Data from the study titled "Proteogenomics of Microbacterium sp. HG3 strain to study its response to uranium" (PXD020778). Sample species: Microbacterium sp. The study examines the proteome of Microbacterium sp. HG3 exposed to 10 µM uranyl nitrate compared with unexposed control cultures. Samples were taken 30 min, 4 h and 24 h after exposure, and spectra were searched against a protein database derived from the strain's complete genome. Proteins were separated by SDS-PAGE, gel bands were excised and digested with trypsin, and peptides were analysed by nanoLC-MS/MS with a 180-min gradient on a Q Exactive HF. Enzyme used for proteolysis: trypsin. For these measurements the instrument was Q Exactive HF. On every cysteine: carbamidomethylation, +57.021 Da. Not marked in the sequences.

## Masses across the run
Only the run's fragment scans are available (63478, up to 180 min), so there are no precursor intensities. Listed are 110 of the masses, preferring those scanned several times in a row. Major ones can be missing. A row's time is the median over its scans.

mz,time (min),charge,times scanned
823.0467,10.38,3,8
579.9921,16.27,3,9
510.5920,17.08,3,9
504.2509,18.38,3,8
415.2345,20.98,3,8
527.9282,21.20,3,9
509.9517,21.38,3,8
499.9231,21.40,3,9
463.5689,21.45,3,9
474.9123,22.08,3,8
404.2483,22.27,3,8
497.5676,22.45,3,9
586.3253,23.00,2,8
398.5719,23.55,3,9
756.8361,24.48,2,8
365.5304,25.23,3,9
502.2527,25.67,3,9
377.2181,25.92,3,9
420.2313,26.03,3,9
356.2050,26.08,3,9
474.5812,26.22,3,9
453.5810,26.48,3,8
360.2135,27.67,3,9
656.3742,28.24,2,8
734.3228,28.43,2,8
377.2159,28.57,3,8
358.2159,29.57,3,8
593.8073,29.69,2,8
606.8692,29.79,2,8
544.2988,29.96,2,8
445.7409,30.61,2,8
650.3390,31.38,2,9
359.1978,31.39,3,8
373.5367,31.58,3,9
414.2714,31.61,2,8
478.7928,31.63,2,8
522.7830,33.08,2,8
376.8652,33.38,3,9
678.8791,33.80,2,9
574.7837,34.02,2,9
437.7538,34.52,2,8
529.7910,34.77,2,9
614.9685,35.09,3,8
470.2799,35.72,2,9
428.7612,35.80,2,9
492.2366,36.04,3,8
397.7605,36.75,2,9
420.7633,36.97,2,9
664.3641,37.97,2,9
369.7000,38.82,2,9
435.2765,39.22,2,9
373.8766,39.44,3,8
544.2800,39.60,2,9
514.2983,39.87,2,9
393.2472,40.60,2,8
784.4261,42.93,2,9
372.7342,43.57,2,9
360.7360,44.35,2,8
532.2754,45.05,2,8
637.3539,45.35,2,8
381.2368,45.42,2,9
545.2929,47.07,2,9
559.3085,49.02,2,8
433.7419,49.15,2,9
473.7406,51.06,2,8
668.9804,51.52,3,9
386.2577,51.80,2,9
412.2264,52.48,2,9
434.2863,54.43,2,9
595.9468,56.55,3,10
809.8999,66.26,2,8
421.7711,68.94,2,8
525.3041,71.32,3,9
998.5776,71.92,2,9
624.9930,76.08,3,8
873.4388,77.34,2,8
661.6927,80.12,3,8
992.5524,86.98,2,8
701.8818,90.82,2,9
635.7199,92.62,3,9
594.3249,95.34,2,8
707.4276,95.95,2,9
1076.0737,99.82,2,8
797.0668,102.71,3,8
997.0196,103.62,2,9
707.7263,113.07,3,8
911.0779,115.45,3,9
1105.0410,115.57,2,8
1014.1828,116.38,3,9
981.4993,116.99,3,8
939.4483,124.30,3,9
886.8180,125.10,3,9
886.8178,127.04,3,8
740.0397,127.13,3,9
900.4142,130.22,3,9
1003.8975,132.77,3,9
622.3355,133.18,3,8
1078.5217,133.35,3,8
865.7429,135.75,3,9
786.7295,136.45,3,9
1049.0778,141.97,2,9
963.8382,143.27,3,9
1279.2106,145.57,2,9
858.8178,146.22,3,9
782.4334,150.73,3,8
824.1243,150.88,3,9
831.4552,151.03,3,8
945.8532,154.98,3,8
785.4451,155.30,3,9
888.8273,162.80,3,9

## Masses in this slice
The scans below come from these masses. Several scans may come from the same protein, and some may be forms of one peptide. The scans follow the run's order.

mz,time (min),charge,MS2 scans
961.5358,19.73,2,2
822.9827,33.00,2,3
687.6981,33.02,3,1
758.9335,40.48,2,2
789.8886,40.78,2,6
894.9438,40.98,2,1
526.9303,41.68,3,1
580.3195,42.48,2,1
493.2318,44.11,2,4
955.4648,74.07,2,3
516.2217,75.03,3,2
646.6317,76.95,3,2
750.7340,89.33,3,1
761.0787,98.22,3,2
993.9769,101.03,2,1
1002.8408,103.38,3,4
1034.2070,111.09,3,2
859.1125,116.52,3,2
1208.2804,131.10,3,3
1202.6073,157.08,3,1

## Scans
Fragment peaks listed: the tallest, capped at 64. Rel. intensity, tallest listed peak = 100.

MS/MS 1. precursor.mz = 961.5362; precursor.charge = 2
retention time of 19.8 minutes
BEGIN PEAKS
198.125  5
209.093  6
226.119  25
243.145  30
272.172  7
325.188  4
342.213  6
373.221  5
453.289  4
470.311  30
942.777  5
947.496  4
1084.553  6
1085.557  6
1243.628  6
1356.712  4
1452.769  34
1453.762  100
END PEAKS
Potential peptides:
#1 KVNKPLSAHFEAAGVTPR: 90%
Explained peaks:
BEGIN PEAKS
198.125  5 = n/a
209.093  6 = n/a
226.119  25 = n/a
243.145  30 = n/a
272.172  7 = y2
325.188  4 = b3-17
342.213  6 = b3
373.221  5 = y3
453.289  4 = b4-17
470.311  30 = b4
942.777  5 = n/a
947.496  4 = y9
1084.553  6 = y10
1085.557  6 = y10 iso1
1243.628  6 = n/a
1356.712  4 = n/a
1452.769  34 = y14
1453.762  100 = n/a
END PEAKS

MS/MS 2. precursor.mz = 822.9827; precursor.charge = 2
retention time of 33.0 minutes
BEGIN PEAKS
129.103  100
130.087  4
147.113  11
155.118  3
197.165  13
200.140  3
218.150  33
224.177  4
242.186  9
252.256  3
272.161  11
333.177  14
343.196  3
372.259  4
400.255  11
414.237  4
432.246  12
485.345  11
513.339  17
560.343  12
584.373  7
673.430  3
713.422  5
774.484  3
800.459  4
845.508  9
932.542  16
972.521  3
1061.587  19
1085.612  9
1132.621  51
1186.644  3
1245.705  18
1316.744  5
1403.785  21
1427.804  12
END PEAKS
Potential peptides:
#1 KLSAIAESATLKVDAK: 99%
Explained peaks:
BEGIN PEAKS
129.103  100 = y1-18
130.087  4 = y1-17
147.113  11 = y1
155.118  3 = n/a
197.165  13 = n/a
200.140  3 = y2-18
218.150  33 = y2
224.177  4 = b2-18
242.186  9 = b2
252.256  3 = n/a
272.161  11 = int LSA
333.177  14 = y3
343.196  3 = int KVD
372.259  4 = a4
400.255  11 = b4
414.237  4 = y4-18
432.246  12 = y4
485.345  11 = a5
513.339  17 = b5
560.343  12 = y5
584.373  7 = b6
673.430  3 = y6
713.422  5 = b7
774.484  3 = y7
800.459  4 = b8
845.508  9 = y8
932.542  16 = y9
972.521  3 = b10
1061.587  19 = y10
1085.612  9 = b11
1132.621  51 = y11
1186.644  3 = n/a
1245.705  18 = y12
1316.744  5 = y13
1403.785  21 = y14
1427.804  12 = b14
END PEAKS

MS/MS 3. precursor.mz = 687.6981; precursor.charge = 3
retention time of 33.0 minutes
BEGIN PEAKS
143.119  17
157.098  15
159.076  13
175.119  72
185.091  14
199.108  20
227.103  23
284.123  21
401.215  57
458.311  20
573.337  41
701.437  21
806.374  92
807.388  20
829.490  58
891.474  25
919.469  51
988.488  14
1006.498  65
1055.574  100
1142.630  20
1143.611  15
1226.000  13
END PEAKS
Potential peptides:
#1 RYQEATGISPEGAKDVIAR: 90%
Explained peaks:
BEGIN PEAKS
143.119  17 = n/a
157.098  15 = int SP-28
159.076  13 = int TG
175.119  72 = y1
185.091  14 = int SP
199.108  20 = int PE-28
227.103  23 = int PE
284.123  21 = int PEG
401.215  57 = n/a
458.311  20 = y4
573.337  41 = y5
701.437  21 = y6
806.374  92 = b7
807.388  20 = n/a
829.490  58 = y8
891.474  25 = a8
919.469  51 = b8
988.488  14 = b9-18
1006.498  65 = b9
1055.574  100 = y10
1142.630  20 = y11
1143.611  15 = n/a
1226.000  13 = n/a
END PEAKS

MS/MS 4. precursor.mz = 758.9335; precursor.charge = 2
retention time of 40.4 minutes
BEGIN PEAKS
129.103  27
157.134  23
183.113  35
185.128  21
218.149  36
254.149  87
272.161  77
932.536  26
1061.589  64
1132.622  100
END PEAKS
Against scan 2, this peptide measures about 128.10 Da lighter. Recurring here: that scan's y2, y9, y10 and y11. Moved by the same mass: that scan's b4 to 272.161 (b3 here).
Potential peptides:
#1 LSAIAESATLKVDAK: 90%
Explained peaks:
BEGIN PEAKS
129.103  27 = y1-18
157.134  23 = int AI-28
183.113  35 = b2-18
185.128  21 = int AI
218.149  36 = y2
254.149  87 = b3-18
272.161  77 = b3
932.536  26 = y9
1061.589  64 = y10
1132.622  100 = y11
END PEAKS

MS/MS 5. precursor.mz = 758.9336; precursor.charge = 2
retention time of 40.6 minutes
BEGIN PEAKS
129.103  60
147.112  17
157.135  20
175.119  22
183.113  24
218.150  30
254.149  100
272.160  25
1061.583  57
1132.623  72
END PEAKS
Same precursor as scan 4 and at about the same time. Recurring here: scan 4's b3, y2, y10 and y11.
Potential peptides:
#1 LSAIAESATLKVDAK: 90%
Explained peaks:
BEGIN PEAKS
129.103  60 = y1-18
147.112  17 = y1
157.135  20 = n/a
175.119  22 = n/a
183.113  24 = b2-18
218.150  30 = y2
254.149  100 = b3-18
272.160  25 = b3
1061.583  57 = y10
1132.623  72 = y11
END PEAKS

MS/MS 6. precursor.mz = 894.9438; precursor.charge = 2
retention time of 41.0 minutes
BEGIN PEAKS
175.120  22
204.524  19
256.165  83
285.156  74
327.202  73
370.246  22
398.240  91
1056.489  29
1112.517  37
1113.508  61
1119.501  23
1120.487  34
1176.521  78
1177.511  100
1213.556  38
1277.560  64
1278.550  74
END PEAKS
Potential peptides:
#1 AAIAALTGPQ(+0.98)DEAEKM(+15.99)R: 75%
Explained peaks:
BEGIN PEAKS
175.120  22 = y1
204.524  19 = n/a
256.165  83 = b3
285.156  74 = n/a
327.202  73 = b4
370.246  22 = a5
398.240  91 = b5
1056.489  29 = y9-64
1112.517  37 = n/a
1113.508  61 = y10-64
1119.501  23 = n/a
1120.487  34 = y9
1176.521  78 = n/a
1177.511  100 = y10
1213.556  38 = n/a
1277.560  64 = n/a
1278.550  74 = y11
END PEAKS

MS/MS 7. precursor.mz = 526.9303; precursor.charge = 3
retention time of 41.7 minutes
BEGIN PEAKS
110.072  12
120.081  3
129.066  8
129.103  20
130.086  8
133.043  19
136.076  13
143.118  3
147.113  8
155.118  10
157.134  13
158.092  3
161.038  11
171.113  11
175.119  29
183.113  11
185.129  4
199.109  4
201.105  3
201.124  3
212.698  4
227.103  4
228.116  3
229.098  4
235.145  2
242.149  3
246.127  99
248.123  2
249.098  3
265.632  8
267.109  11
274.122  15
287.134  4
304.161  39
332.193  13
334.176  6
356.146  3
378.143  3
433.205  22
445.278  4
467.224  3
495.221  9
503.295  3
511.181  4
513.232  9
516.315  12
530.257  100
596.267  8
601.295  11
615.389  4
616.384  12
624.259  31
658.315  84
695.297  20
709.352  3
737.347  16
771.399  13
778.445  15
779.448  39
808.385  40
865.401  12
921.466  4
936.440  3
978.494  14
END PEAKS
Potential peptides:
#1 LDEHEIALGAPEER: 99%
Explained peaks:
BEGIN PEAKS
110.072  12 = immonium H
120.081  3 = n/a
129.066  8 = int GA
129.103  20 = n/a
130.086  8 = n/a
133.043  19 = n/a
136.076  13 = n/a
143.118  3 = int LG-28
147.113  8 = n/a
155.118  10 = n/a
157.134  13 = int IA-28
158.092  3 = y1-17
161.038  11 = n/a
171.113  11 = int LG
175.119  29 = y1
183.113  11 = n/a
185.129  4 = int IA
199.109  4 = int PE-28
201.105  3 = n/a
201.124  3 = a2
212.698  4 = n/a
227.103  4 = int PE
228.116  3 = n/a
229.098  4 = n/a
235.145  2 = n/a
242.149  3 = int ALG
246.127  99 = n/a
248.123  2 = n/a
249.098  3 = int EH-18
265.632  8 = y4(2+)
267.109  11 = int EH
274.122  15 = n/a
287.134  4 = y2-17
304.161  39 = y2
332.193  13 = n/a
334.176  6 = n/a
356.146  3 = int PEE
378.143  3 = n/a
433.205  22 = y3
445.278  4 = n/a
467.224  3 = a4
495.221  9 = b4
503.295  3 = n/a
511.181  4 = int DEHE
513.232  9 = y4-17
516.315  12 = n/a
530.257  100 = y4
596.267  8 = a5
601.295  11 = y5
615.389  4 = n/a
616.384  12 = n/a
624.259  31 = b5
658.315  84 = y6
695.297  20 = n/a
709.352  3 = a6
737.347  16 = b6
771.399  13 = y7
778.445  15 = n/a
779.448  39 = n/a
808.385  40 = b7
865.401  12 = n/a
921.466  4 = b8
936.440  3 = n/a
978.494  14 = b9
END PEAKS
Probably co-isolated: CIYVAIGQK (2+, m/z 526.28): y1 147.113, b2 274.122, y3 332.193, y4 445.278, y5 516.315, y7 778.445

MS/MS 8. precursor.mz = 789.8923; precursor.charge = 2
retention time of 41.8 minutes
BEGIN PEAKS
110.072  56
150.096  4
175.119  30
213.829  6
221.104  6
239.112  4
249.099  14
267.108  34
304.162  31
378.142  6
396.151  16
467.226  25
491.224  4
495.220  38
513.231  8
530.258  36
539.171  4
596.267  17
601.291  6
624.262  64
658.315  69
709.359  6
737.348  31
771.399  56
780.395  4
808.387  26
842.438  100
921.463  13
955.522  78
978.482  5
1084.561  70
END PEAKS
The same neutral mass as scan 7, in a different charge state and at about the same time. The peaks in common include that scan's b8, b9, y1, y2, y4, y5, y6 and y7.
Potential peptides:
#1 LDEHEIALGAPEER: 99%
Explained peaks:
BEGIN PEAKS
110.072  56 = immonium H
150.096  4 = n/a
175.119  30 = y1
213.829  6 = n/a
221.104  6 = n/a
239.112  4 = int EH-28
249.099  14 = int EH-18
267.108  34 = int EH
304.162  31 = y2
378.142  6 = int EHE-18
396.151  16 = int EHE
467.226  25 = a4
491.224  4 = n/a
495.220  38 = b4
513.231  8 = y4-17
530.258  36 = y4
539.171  4 = n/a
596.267  17 = a5
601.291  6 = y5
624.262  64 = b5
658.315  69 = y6
709.359  6 = n/a
737.348  31 = b6
771.399  56 = y7
780.395  4 = n/a
808.387  26 = b7
842.438  100 = y8
921.463  13 = b8
955.522  78 = y9
978.482  5 = b9
1084.561  70 = y10
END PEAKS

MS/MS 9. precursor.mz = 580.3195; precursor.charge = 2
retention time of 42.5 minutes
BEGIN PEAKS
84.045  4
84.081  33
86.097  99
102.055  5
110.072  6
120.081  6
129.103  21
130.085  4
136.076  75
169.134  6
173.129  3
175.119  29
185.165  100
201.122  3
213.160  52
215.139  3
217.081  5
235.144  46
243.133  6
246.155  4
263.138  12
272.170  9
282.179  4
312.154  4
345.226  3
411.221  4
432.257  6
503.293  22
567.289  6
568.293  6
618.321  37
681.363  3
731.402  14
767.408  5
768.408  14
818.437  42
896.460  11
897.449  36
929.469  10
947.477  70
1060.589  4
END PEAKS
Potential peptides:
#1 VLESIDASVAR: 99%
Explained peaks:
BEGIN PEAKS
84.045  4 = immonium E-18
84.081  33 = n/a
86.097  99 = immonium L/I
102.055  5 = immonium E
110.072  6 = n/a
120.081  6 = n/a
129.103  21 = n/a
130.085  4 = n/a
136.076  75 = n/a
169.134  6 = n/a
173.129  3 = int SI-28
175.119  29 = y1
185.165  100 = a2
201.122  3 = int SI
213.160  52 = b2
215.139  3 = int LE-28
217.081  5 = int ES
235.144  46 = n/a
243.133  6 = int LE
246.155  4 = y2
263.138  12 = n/a
272.170  9 = n/a
282.179  4 = n/a
312.154  4 = n/a
345.226  3 = y3
411.221  4 = b4-18
432.257  6 = y4
503.293  22 = y5
567.289  6 = n/a
568.293  6 = n/a
618.321  37 = y6
681.363  3 = n/a
731.402  14 = y7
767.408  5 = n/a
768.408  14 = n/a
818.437  42 = y8
896.460  11 = n/a
897.449  36 = n/a
929.469  10 = y9-18
947.477  70 = y9
1060.589  4 = n/a
END PEAKS

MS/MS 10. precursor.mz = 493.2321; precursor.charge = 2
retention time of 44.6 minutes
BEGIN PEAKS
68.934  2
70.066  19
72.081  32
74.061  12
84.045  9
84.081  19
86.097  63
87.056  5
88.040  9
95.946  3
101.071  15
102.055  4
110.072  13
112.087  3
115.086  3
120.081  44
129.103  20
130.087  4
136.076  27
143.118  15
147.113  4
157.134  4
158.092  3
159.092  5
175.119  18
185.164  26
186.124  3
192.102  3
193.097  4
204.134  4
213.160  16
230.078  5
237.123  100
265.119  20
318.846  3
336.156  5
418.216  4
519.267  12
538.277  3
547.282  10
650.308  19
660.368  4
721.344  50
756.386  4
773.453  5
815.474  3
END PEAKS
Potential peptides:
#1 TYAMTGWR: 99%
Explained peaks:
BEGIN PEAKS
68.934  2 = n/a
70.066  19 = n/a
72.081  32 = n/a
74.061  12 = a1
84.045  9 = n/a
84.081  19 = n/a
86.097  63 = n/a
87.056  5 = n/a
88.040  9 = n/a
95.946  3 = n/a
101.071  15 = n/a
102.055  4 = n/a
110.072  13 = n/a
112.087  3 = immonium R-17
115.086  3 = n/a
120.081  44 = n/a
129.103  20 = n/a
130.087  4 = n/a
136.076  27 = immonium Y
143.118  15 = n/a
147.113  4 = n/a
157.134  4 = n/a
158.092  3 = y1-17
159.092  5 = immonium W
175.119  18 = y1
185.164  26 = n/a
186.124  3 = n/a
192.102  3 = n/a
193.097  4 = n/a
204.134  4 = n/a
213.160  16 = n/a
230.078  5 = n/a
237.123  100 = a2
265.119  20 = b2
318.846  3 = n/a
336.156  5 = b3
418.216  4 = y3
519.267  12 = y4
538.277  3 = n/a
547.282  10 = n/a
650.308  19 = y5
660.368  4 = n/a
721.344  50 = y6
756.386  4 = n/a
773.453  5 = n/a
815.474  3 = n/a
END PEAKS

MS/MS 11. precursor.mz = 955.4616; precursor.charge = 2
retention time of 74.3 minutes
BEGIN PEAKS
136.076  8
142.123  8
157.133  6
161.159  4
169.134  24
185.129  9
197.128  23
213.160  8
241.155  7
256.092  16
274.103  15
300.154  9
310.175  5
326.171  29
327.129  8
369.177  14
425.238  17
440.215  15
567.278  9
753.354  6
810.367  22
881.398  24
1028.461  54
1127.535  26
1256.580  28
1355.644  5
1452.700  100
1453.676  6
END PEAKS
Potential peptides:
#1 LADGTPVEVFAGADQEYK: 99%
Explained peaks:
BEGIN PEAKS
136.076  8 = immonium Y
142.123  8 = n/a
157.133  6 = a2
161.159  4 = n/a
169.134  24 = int PV-28
185.129  9 = b2
197.128  23 = int PV
213.160  8 = n/a
241.155  7 = n/a
256.092  16 = int DGT-18
274.103  15 = int DGT
300.154  9 = b3
310.175  5 = y2
326.171  29 = int PVE
327.129  8 = n/a
369.177  14 = n/a
425.238  17 = int PVEV
440.215  15 = b5-18
567.278  9 = y4
753.354  6 = n/a
810.367  22 = y7
881.398  24 = y8
1028.461  54 = y9
1127.535  26 = y10
1256.580  28 = y11
1355.644  5 = y12
1452.700  100 = y13
1453.676  6 = n/a
END PEAKS

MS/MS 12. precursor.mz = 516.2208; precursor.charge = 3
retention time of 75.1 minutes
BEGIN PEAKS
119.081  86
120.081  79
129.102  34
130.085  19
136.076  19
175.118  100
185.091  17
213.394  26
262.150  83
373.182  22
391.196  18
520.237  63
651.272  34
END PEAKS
Potential peptides:
#1 AADEPEDAIDEESR: 90%
Explained peaks:
BEGIN PEAKS
119.081  86 = n/a
120.081  79 = n/a
129.102  34 = n/a
130.085  19 = n/a
136.076  19 = n/a
175.118  100 = y1
185.091  17 = n/a
213.394  26 = n/a
262.150  83 = y2
373.182  22 = y3-18
391.196  18 = y3
520.237  63 = y4
651.272  34 = n/a
END PEAKS

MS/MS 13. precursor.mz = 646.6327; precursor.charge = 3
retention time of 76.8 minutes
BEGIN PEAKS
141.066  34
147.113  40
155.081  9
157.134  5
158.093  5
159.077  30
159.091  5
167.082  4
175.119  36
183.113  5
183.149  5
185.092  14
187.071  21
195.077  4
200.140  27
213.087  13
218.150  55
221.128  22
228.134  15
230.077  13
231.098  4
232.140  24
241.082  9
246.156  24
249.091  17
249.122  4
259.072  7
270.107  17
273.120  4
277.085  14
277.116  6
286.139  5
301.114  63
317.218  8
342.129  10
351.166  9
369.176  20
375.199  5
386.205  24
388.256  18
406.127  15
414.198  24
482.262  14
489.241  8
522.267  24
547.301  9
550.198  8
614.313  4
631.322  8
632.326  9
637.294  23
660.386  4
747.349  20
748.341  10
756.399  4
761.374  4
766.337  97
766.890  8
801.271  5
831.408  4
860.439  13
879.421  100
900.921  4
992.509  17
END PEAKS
Potential peptides:
#1 M(+15.99)EELTDEERELAAMVR: 90%
Explained peaks:
BEGIN PEAKS
141.066  34 = n/a
147.113  40 = n/a
155.081  9 = n/a
157.134  5 = n/a
158.093  5 = y1-17
159.077  30 = n/a
159.091  5 = n/a
167.082  4 = n/a
175.119  36 = y1
183.113  5 = n/a
183.149  5 = n/a
185.092  14 = n/a
187.071  21 = n/a
195.077  4 = n/a
200.140  27 = n/a
213.087  13 = b2-64
218.150  55 = n/a
221.128  22 = n/a
228.134  15 = n/a
230.077  13 = n/a
231.098  4 = n/a
232.140  24 = n/a
241.082  9 = n/a
246.156  24 = n/a
249.091  17 = a2
249.122  4 = n/a
259.072  7 = b2-18
270.107  17 = n/a
273.120  4 = n/a
277.085  14 = b2
277.116  6 = n/a
286.139  5 = n/a
301.114  63 = n/a
317.218  8 = n/a
342.129  10 = b3-64
351.166  9 = n/a
369.176  20 = n/a
375.199  5 = n/a
386.205  24 = n/a
388.256  18 = n/a
406.127  15 = b3
414.198  24 = n/a
482.262  14 = n/a
489.241  8 = n/a
522.267  24 = n/a
547.301  9 = y5
550.198  8 = n/a
614.313  4 = n/a
631.322  8 = n/a
632.326  9 = n/a
637.294  23 = n/a
660.386  4 = y6
747.349  20 = n/a
748.341  10 = n/a
756.399  4 = n/a
761.374  4 = n/a
766.337  97 = n/a
766.890  8 = y13(2+)
801.271  5 = n/a
831.408  4 = y14(2+)
860.439  13 = n/a
879.421  100 = n/a
900.921  4 = n/a
992.509  17 = n/a
END PEAKS
Probably co-isolated: ADNLIEDFEAR (2+, m/z 646.81): b2 187.071, y2 246.156, b3 301.114, y3 375.199, b4 414.198, y4 522.267, y5 637.294, y6 766.337, y7 879.421, y8 992.509

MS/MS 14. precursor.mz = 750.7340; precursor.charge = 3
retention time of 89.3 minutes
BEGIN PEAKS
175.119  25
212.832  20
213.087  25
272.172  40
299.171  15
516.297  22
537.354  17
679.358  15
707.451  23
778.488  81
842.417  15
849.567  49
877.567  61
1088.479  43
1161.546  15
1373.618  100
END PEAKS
Potential peptides:
#1 RAPIVLGAVPDTSMYYPLMR: 90%
Explained peaks:
BEGIN PEAKS
175.119  25 = y1
212.832  20 = n/a
213.087  25 = int PD
272.172  40 = n/a
299.171  15 = n/a
516.297  22 = y4
537.354  17 = b5
679.358  15 = y5
707.451  23 = b7
778.488  81 = b8
842.417  15 = y6
849.567  49 = a9
877.567  61 = b9
1088.479  43 = n/a
1161.546  15 = y9
1373.618  100 = y11
END PEAKS

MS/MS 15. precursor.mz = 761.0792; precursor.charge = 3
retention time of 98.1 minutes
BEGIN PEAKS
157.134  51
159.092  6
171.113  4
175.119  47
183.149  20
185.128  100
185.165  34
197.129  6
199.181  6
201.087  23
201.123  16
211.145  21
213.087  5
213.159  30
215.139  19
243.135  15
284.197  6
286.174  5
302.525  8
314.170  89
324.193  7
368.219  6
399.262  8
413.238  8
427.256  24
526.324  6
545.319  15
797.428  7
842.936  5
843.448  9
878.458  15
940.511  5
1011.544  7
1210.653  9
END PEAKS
Potential peptides:
#1 LAELVAPLIDDETAREALWR: 90%
Explained peaks:
BEGIN PEAKS
157.134  51 = a2
159.092  6 = immonium W
171.113  4 = int VA
175.119  47 = y1
183.149  20 = int PL-28
185.128  100 = b2
185.165  34 = int LV-28
197.129  6 = n/a
199.181  6 = n/a
201.087  23 = int AE
201.123  16 = n/a
211.145  21 = int PL
213.087  5 = n/a
213.159  30 = int LV
215.139  19 = int EL-28
243.135  15 = int EL
284.197  6 = int LVA
286.174  5 = a3
302.525  8 = n/a
314.170  89 = b3
324.193  7 = n/a
368.219  6 = n/a
399.262  8 = a4
413.238  8 = int AELV
427.256  24 = b4
526.324  6 = b5
545.319  15 = y4
797.428  7 = n/a
842.936  5 = y14(2+)
843.448  9 = n/a
878.458  15 = y15(2+)
940.511  5 = n/a
1011.544  7 = n/a
1210.653  9 = n/a
END PEAKS

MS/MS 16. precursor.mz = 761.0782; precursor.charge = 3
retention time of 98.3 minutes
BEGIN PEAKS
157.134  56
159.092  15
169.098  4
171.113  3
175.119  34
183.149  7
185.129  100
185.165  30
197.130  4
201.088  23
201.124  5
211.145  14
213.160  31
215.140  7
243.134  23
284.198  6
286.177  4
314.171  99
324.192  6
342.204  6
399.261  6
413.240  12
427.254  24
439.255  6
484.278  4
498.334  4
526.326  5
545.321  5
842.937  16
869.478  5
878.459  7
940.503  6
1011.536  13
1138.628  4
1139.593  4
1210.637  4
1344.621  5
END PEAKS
Same precursor as scan 15 and at about the same time. Recurring here: scan 15's b2, b3, b4, b5, y1, y4, y14(2+) and y15(2+).
Potential peptides:
#1 LAELVAPLIDDETAREALWR: 90%
Explained peaks:
BEGIN PEAKS
157.134  56 = a2
159.092  15 = immonium W
169.098  4 = int AP
171.113  3 = int VA
175.119  34 = y1
183.149  7 = int PL-28
185.129  100 = b2
185.165  30 = int LV-28
197.130  4 = n/a
201.088  23 = int AE
201.124  5 = n/a
211.145  14 = int PL
213.160  31 = int LV
215.140  7 = int EL-28
243.134  23 = int EL
284.198  6 = int LVA
286.177  4 = a3
314.171  99 = b3
324.192  6 = int ELV-18
342.204  6 = int ELV
399.261  6 = a4
413.240  12 = int AELV
427.254  24 = b4
439.255  6 = int PLID
484.278  4 = n/a
498.334  4 = n/a
526.326  5 = b5
545.321  5 = y4
842.937  16 = y14(2+)
869.478  5 = n/a
878.459  7 = y15(2+)
940.503  6 = n/a
1011.536  13 = n/a
1138.628  4 = n/a
1139.593  4 = n/a
1210.637  4 = n/a
1344.621  5 = y11-17
END PEAKS

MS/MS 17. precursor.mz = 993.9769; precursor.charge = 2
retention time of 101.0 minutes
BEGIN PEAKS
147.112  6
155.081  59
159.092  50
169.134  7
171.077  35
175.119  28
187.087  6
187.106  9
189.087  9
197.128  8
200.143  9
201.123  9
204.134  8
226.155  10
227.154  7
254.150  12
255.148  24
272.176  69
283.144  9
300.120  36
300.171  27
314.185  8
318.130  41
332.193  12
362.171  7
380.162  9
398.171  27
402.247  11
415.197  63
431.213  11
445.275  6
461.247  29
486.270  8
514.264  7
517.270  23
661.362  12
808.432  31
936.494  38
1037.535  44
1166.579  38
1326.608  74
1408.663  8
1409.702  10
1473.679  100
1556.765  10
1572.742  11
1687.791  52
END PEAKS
Potential peptides:
#1 WIDVFCETGAFTVAQSR: 99%
Explained peaks:
BEGIN PEAKS
147.112  6 = n/a
155.081  59 = n/a
159.092  50 = immonium W
169.134  7 = n/a
171.077  35 = n/a
175.119  28 = y1
187.087  6 = n/a
187.106  9 = n/a
189.087  9 = n/a
197.128  8 = n/a
200.143  9 = n/a
201.123  9 = int TV
204.134  8 = n/a
226.155  10 = n/a
227.154  7 = n/a
254.150  12 = n/a
255.148  24 = n/a
272.176  69 = a2
283.144  9 = n/a
300.120  36 = n/a
300.171  27 = b2
314.185  8 = n/a
318.130  41 = n/a
332.193  12 = n/a
362.171  7 = int DVF
380.162  9 = n/a
398.171  27 = n/a
402.247  11 = n/a
415.197  63 = b3
431.213  11 = n/a
445.275  6 = n/a
461.247  29 = y4
486.270  8 = a4
514.264  7 = b4
517.270  23 = n/a
661.362  12 = y6
808.432  31 = y7
936.494  38 = y9
1037.535  44 = y10
1166.579  38 = y11
1326.608  74 = n/a
1408.663  8 = n/a
1409.702  10 = n/a
1473.679  100 = y13
1556.765  10 = n/a
1572.742  11 = y14
1687.791  52 = y15
END PEAKS
Probably co-isolated: STEIFYDADADLSLIQGK (2+, m/z 993.49): y1 147.112, b2 189.087, y2 204.134, b3 318.130, y3 332.193, b4 431.213, y4 445.275

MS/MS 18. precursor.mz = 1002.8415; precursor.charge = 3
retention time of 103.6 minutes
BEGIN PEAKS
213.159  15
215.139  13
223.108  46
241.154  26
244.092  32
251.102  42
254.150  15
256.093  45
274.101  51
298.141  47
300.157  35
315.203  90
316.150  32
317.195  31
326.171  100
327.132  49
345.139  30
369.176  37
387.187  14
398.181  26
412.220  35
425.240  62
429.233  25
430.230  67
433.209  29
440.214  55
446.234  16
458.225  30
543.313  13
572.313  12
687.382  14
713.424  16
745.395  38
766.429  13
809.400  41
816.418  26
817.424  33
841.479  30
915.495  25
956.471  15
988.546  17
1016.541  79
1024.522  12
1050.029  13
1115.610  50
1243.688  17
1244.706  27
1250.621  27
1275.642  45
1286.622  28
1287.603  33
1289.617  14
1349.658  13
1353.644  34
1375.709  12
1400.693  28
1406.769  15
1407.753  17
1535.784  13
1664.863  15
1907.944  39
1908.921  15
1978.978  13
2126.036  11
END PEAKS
Potential peptides:
#1 LADGTPVEVFAGADQEYKVTVEQLEAAR: 90%
Explained peaks:
BEGIN PEAKS
213.159  15 = n/a
215.139  13 = n/a
223.108  46 = n/a
241.154  26 = n/a
244.092  32 = int ADG
251.102  42 = n/a
254.150  15 = n/a
256.093  45 = n/a
274.101  51 = n/a
298.141  47 = n/a
300.157  35 = b3
315.203  90 = n/a
316.150  32 = n/a
317.195  31 = y3
326.171  100 = int PVE
327.132  49 = n/a
345.139  30 = int ADGT
369.176  37 = n/a
387.187  14 = n/a
398.181  26 = n/a
412.220  35 = n/a
425.240  62 = int PVEV
429.233  25 = int VTVE
430.230  67 = a5
433.209  29 = n/a
440.214  55 = b5-18
446.234  16 = y4
458.225  30 = b5
543.313  13 = n/a
572.313  12 = int PVEVF
687.382  14 = y6
713.424  16 = n/a
745.395  38 = n/a
766.429  13 = n/a
809.400  41 = n/a
816.418  26 = y7
817.424  33 = n/a
841.479  30 = n/a
915.495  25 = y8
956.471  15 = n/a
988.546  17 = n/a
1016.541  79 = y9
1024.522  12 = n/a
1050.029  13 = n/a
1115.610  50 = y10
1243.688  17 = y11
1244.706  27 = n/a
1250.621  27 = n/a
1275.642  45 = n/a
1286.622  28 = n/a
1287.603  33 = n/a
1289.617  14 = n/a
1349.658  13 = n/a
1353.644  34 = n/a
1375.709  12 = n/a
1400.693  28 = n/a
1406.769  15 = y12
1407.753  17 = n/a
1535.784  13 = n/a
1664.863  15 = n/a
1907.944  39 = n/a
1908.921  15 = n/a
1978.978  13 = n/a
2126.036  11 = n/a
END PEAKS

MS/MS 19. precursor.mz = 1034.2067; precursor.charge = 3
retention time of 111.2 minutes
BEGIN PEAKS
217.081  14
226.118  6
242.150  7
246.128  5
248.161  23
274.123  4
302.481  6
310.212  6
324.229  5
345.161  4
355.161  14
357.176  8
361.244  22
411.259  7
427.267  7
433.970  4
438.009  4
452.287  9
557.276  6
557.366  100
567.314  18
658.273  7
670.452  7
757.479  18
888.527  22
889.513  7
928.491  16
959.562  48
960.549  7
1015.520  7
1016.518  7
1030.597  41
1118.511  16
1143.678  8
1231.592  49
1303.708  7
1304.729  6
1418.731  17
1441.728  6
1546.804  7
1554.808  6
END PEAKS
Potential peptides:
#1 SESPQEFKGQIPLLQDCLAAMSIPVLTK: 99%
Explained peaks:
BEGIN PEAKS
217.081  14 = b2
226.118  6 = int PQ
242.150  7 = int QI
246.128  5 = int CL-28
248.161  23 = y2
274.123  4 = int CL
302.481  6 = n/a
310.212  6 = int IPV
324.229  5 = int IPL
345.161  4 = int CLA
355.161  14 = int PQE
357.176  8 = int LQD
361.244  22 = y3
411.259  7 = int PVLT
427.267  7 = int KGQI
433.970  4 = n/a
438.009  4 = n/a
452.287  9 = int QIPL
557.276  6 = n/a
557.366  100 = y5
567.314  18 = int PLLQD
658.273  7 = b6
670.452  7 = y6
757.479  18 = y7
888.527  22 = y8
889.513  7 = n/a
928.491  16 = n/a
959.562  48 = y9
960.549  7 = n/a
1015.520  7 = n/a
1016.518  7 = n/a
1030.597  41 = y10
1118.511  16 = b10
1143.678  8 = y11
1231.592  49 = b11
1303.708  7 = y12
1304.729  6 = n/a
1418.731  17 = y13
1441.728  6 = b13
1546.804  7 = y14
1554.808  6 = b14
END PEAKS

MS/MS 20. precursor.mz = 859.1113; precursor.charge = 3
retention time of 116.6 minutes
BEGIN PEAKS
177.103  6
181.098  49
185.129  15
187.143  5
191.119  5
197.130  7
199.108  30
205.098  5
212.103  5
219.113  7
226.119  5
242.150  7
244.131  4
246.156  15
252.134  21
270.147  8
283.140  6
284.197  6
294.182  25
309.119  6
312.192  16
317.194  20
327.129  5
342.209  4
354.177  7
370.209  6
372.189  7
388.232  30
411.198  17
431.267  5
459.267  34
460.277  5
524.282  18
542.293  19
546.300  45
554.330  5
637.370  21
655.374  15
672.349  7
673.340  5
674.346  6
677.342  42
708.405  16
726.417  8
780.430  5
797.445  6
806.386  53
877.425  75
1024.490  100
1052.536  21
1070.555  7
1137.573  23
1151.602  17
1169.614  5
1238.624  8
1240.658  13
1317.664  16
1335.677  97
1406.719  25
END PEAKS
Potential peptides:
#1 TAAGAGLLAADGTVAPTIFAEMSAAAAR: 99%
Explained peaks:
BEGIN PEAKS
177.103  6 = n/a
181.098  49 = int PT-18
185.129  15 = int LA
187.143  5 = n/a
191.119  5 = int FA-28
197.130  7 = n/a
199.108  30 = int PT
205.098  5 = n/a
212.103  5 = n/a
219.113  7 = int FA
226.119  5 = b3-18
242.150  7 = int AGL
244.131  4 = b3
246.156  15 = y2
252.134  21 = int APT-18
270.147  8 = int APT
283.140  6 = b4-18
284.197  6 = int GLL
294.182  25 = int PTI-18
309.119  6 = n/a
312.192  16 = int PTI
317.194  20 = y3
327.129  5 = n/a
342.209  4 = n/a
354.177  7 = b5-18
370.209  6 = n/a
372.189  7 = b5
388.232  30 = y4
411.198  17 = b6-18
431.267  5 = n/a
459.267  34 = y5
460.277  5 = n/a
524.282  18 = b7-18
542.293  19 = b7
546.300  45 = y6
554.330  5 = n/a
637.370  21 = b8-18
655.374  15 = b8
672.349  7 = n/a
673.340  5 = n/a
674.346  6 = n/a
677.342  42 = y7
708.405  16 = b9-18
726.417  8 = b9
780.430  5 = n/a
797.445  6 = b10
806.386  53 = y8
877.425  75 = y9
1024.490  100 = y10
1052.536  21 = b13-18
1070.555  7 = b13
1137.573  23 = y11
1151.602  17 = b14-18
1169.614  5 = b14
1238.624  8 = y12
1240.658  13 = b15
1317.664  16 = y13-18
1335.677  97 = y13
1406.719  25 = y14
END PEAKS

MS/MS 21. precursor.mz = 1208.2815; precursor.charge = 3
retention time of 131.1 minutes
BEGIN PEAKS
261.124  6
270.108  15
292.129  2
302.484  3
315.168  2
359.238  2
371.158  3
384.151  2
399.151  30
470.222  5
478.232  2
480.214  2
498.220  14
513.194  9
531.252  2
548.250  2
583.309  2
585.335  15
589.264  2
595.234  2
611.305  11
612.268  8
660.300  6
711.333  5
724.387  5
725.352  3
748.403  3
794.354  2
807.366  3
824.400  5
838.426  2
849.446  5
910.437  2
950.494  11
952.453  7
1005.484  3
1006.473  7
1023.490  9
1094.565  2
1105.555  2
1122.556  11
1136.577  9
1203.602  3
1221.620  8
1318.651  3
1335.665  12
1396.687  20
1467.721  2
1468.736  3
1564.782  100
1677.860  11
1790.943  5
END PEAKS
Potential peptides:
#1 QSVYQAFQAVVNPGDEVLLPAPYWTTYPEAIR: 99%
Explained peaks:
BEGIN PEAKS
261.124  6 = int PY
270.108  15 = int PGD
292.129  2 = int YQ
302.484  3 = n/a
315.168  2 = b3
359.238  2 = y3
371.158  3 = n/a
384.151  2 = int NPGD
399.151  30 = int PGDE
470.222  5 = n/a
478.232  2 = b4
480.214  2 = n/a
498.220  14 = int PGDEV
513.194  9 = n/a
531.252  2 = n/a
548.250  2 = int PYWT
583.309  2 = n/a
585.335  15 = y5
589.264  2 = b5-17
595.234  2 = n/a
611.305  11 = int PGDEVL
612.268  8 = n/a
660.300  6 = b6-17
711.333  5 = n/a
724.387  5 = n/a
725.352  3 = y12-18(2+)
748.403  3 = y6
794.354  2 = n/a
807.366  3 = b7-17
824.400  5 = b7
838.426  2 = n/a
849.446  5 = y7
910.437  2 = n/a
950.494  11 = y8
952.453  7 = b8
1005.484  3 = b9-18
1006.473  7 = b9-17
1023.490  9 = b9
1094.565  2 = a10
1105.555  2 = n/a
1122.556  11 = b10
1136.577  9 = y9
1203.602  3 = b11-18
1221.620  8 = b11
1318.651  3 = b12-17
1335.665  12 = b12
1396.687  20 = y11
1467.721  2 = y12
1468.736  3 = y12 iso1
1564.782  100 = y13
1677.860  11 = y14
1790.943  5 = y15
END PEAKS

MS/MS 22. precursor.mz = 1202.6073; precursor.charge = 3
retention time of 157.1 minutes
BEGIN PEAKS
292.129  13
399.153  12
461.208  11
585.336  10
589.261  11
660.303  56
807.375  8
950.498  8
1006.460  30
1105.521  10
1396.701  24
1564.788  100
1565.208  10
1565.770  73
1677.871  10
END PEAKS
Relative to scan 21, the neutral mass is about 17.02 Da lighter. Recurring here: scan 21's y5, y8, y11, y13 and y14. Moved by the same mass: scan 21's b4 to 461.208, b7 to 807.375, b9 to 1006.460, b10 to 1105.521.
Potential peptides:
#1 (-17.03)-QSVYQAFQAVVNPGDEVLLPAPYWTTYPEAIR: 90%
Explained peaks:
BEGIN PEAKS
292.129  13 = int YQ
399.153  12 = int PGDE
461.208  11 = b4
585.336  10 = y5
589.261  11 = b5
660.303  56 = b6
807.375  8 = b7
950.498  8 = y8
1006.460  30 = b9
1105.521  10 = b10
1396.701  24 = y11
1564.788  100 = y13
1565.208  10 = n/a
1565.770  73 = n/a
1677.871  10 = y14
END PEAKS

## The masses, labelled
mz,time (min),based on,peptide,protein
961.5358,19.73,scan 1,KVNKPLSAHFEAAGVTPR,-
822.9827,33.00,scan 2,KLSAIAESATLKVDAK,Aminotransferase (A0AAJ5SKU3)
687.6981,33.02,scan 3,RYQEATGISPEGAKDVIAR,-
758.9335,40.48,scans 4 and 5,LSAIAESATLKVDAK,Aminotransferase (A0AAJ5SKU3)
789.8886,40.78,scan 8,LDEHEIALGAPEER,-
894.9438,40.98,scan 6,AAIAALTGPQ(+0.98)DEAEKM(+15.99)R (uncertain),"Aminotransferase (A0AAJ5SKU3), if the peptide is right"
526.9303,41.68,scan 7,LDEHEIALGAPEER,-
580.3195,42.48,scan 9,VLESIDASVAR,-
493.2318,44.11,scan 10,TYAMTGWR,Aminotransferase (A0AAJ5SKU3)
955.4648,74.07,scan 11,LADGTPVEVFAGADQEYK,Aminotransferase (A0AAJ5SKU3)
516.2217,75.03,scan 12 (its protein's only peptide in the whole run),AADEPEDAIDEESR,Sodium:proton antiporter (A0A147EUP5) (rests on one peptide)
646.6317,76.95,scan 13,M(+15.99)EELTDEERELAAMVR,-
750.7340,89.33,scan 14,RAPIVLGAVPDTSMYYPLMR,-
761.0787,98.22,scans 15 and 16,LAELVAPLIDDETAREALWR,-
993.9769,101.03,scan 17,WIDVFCETGAFTVAQSR,-
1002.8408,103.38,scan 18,LADGTPVEVFAGADQEYKVTVEQLEAAR,Aminotransferase (A0AAJ5SKU3)
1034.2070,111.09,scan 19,SESPQEFKGQIPLLQDCLAAMSIPVLTK,-
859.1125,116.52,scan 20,TAAGAGLLAADGTVAPTIFAEMSAAAAR,Aminotransferase (A0A4Y4B7R7)
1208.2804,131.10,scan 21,QSVYQAFQAVVNPGDEVLLPAPYWTTYPEAIR,Aminotransferase (A0AAJ5SKU3)
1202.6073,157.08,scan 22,(-17.03)-QSVYQAFQAVVNPGDEVLLPAPYWTTYPEAIR,Aminotransferase (A0AAJ5SKU3)

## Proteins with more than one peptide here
- Scans 2, 4, 5, 10, 11, 18, 21 and 22: 6 peptides of Aminotransferase (PWF71_13545, A0AAJ5SKU3, Microbacterium maritypicum). These scans cover residues 10-25, 106-165 and 243-250 of its 399 residues. Scan 6 may belong here too.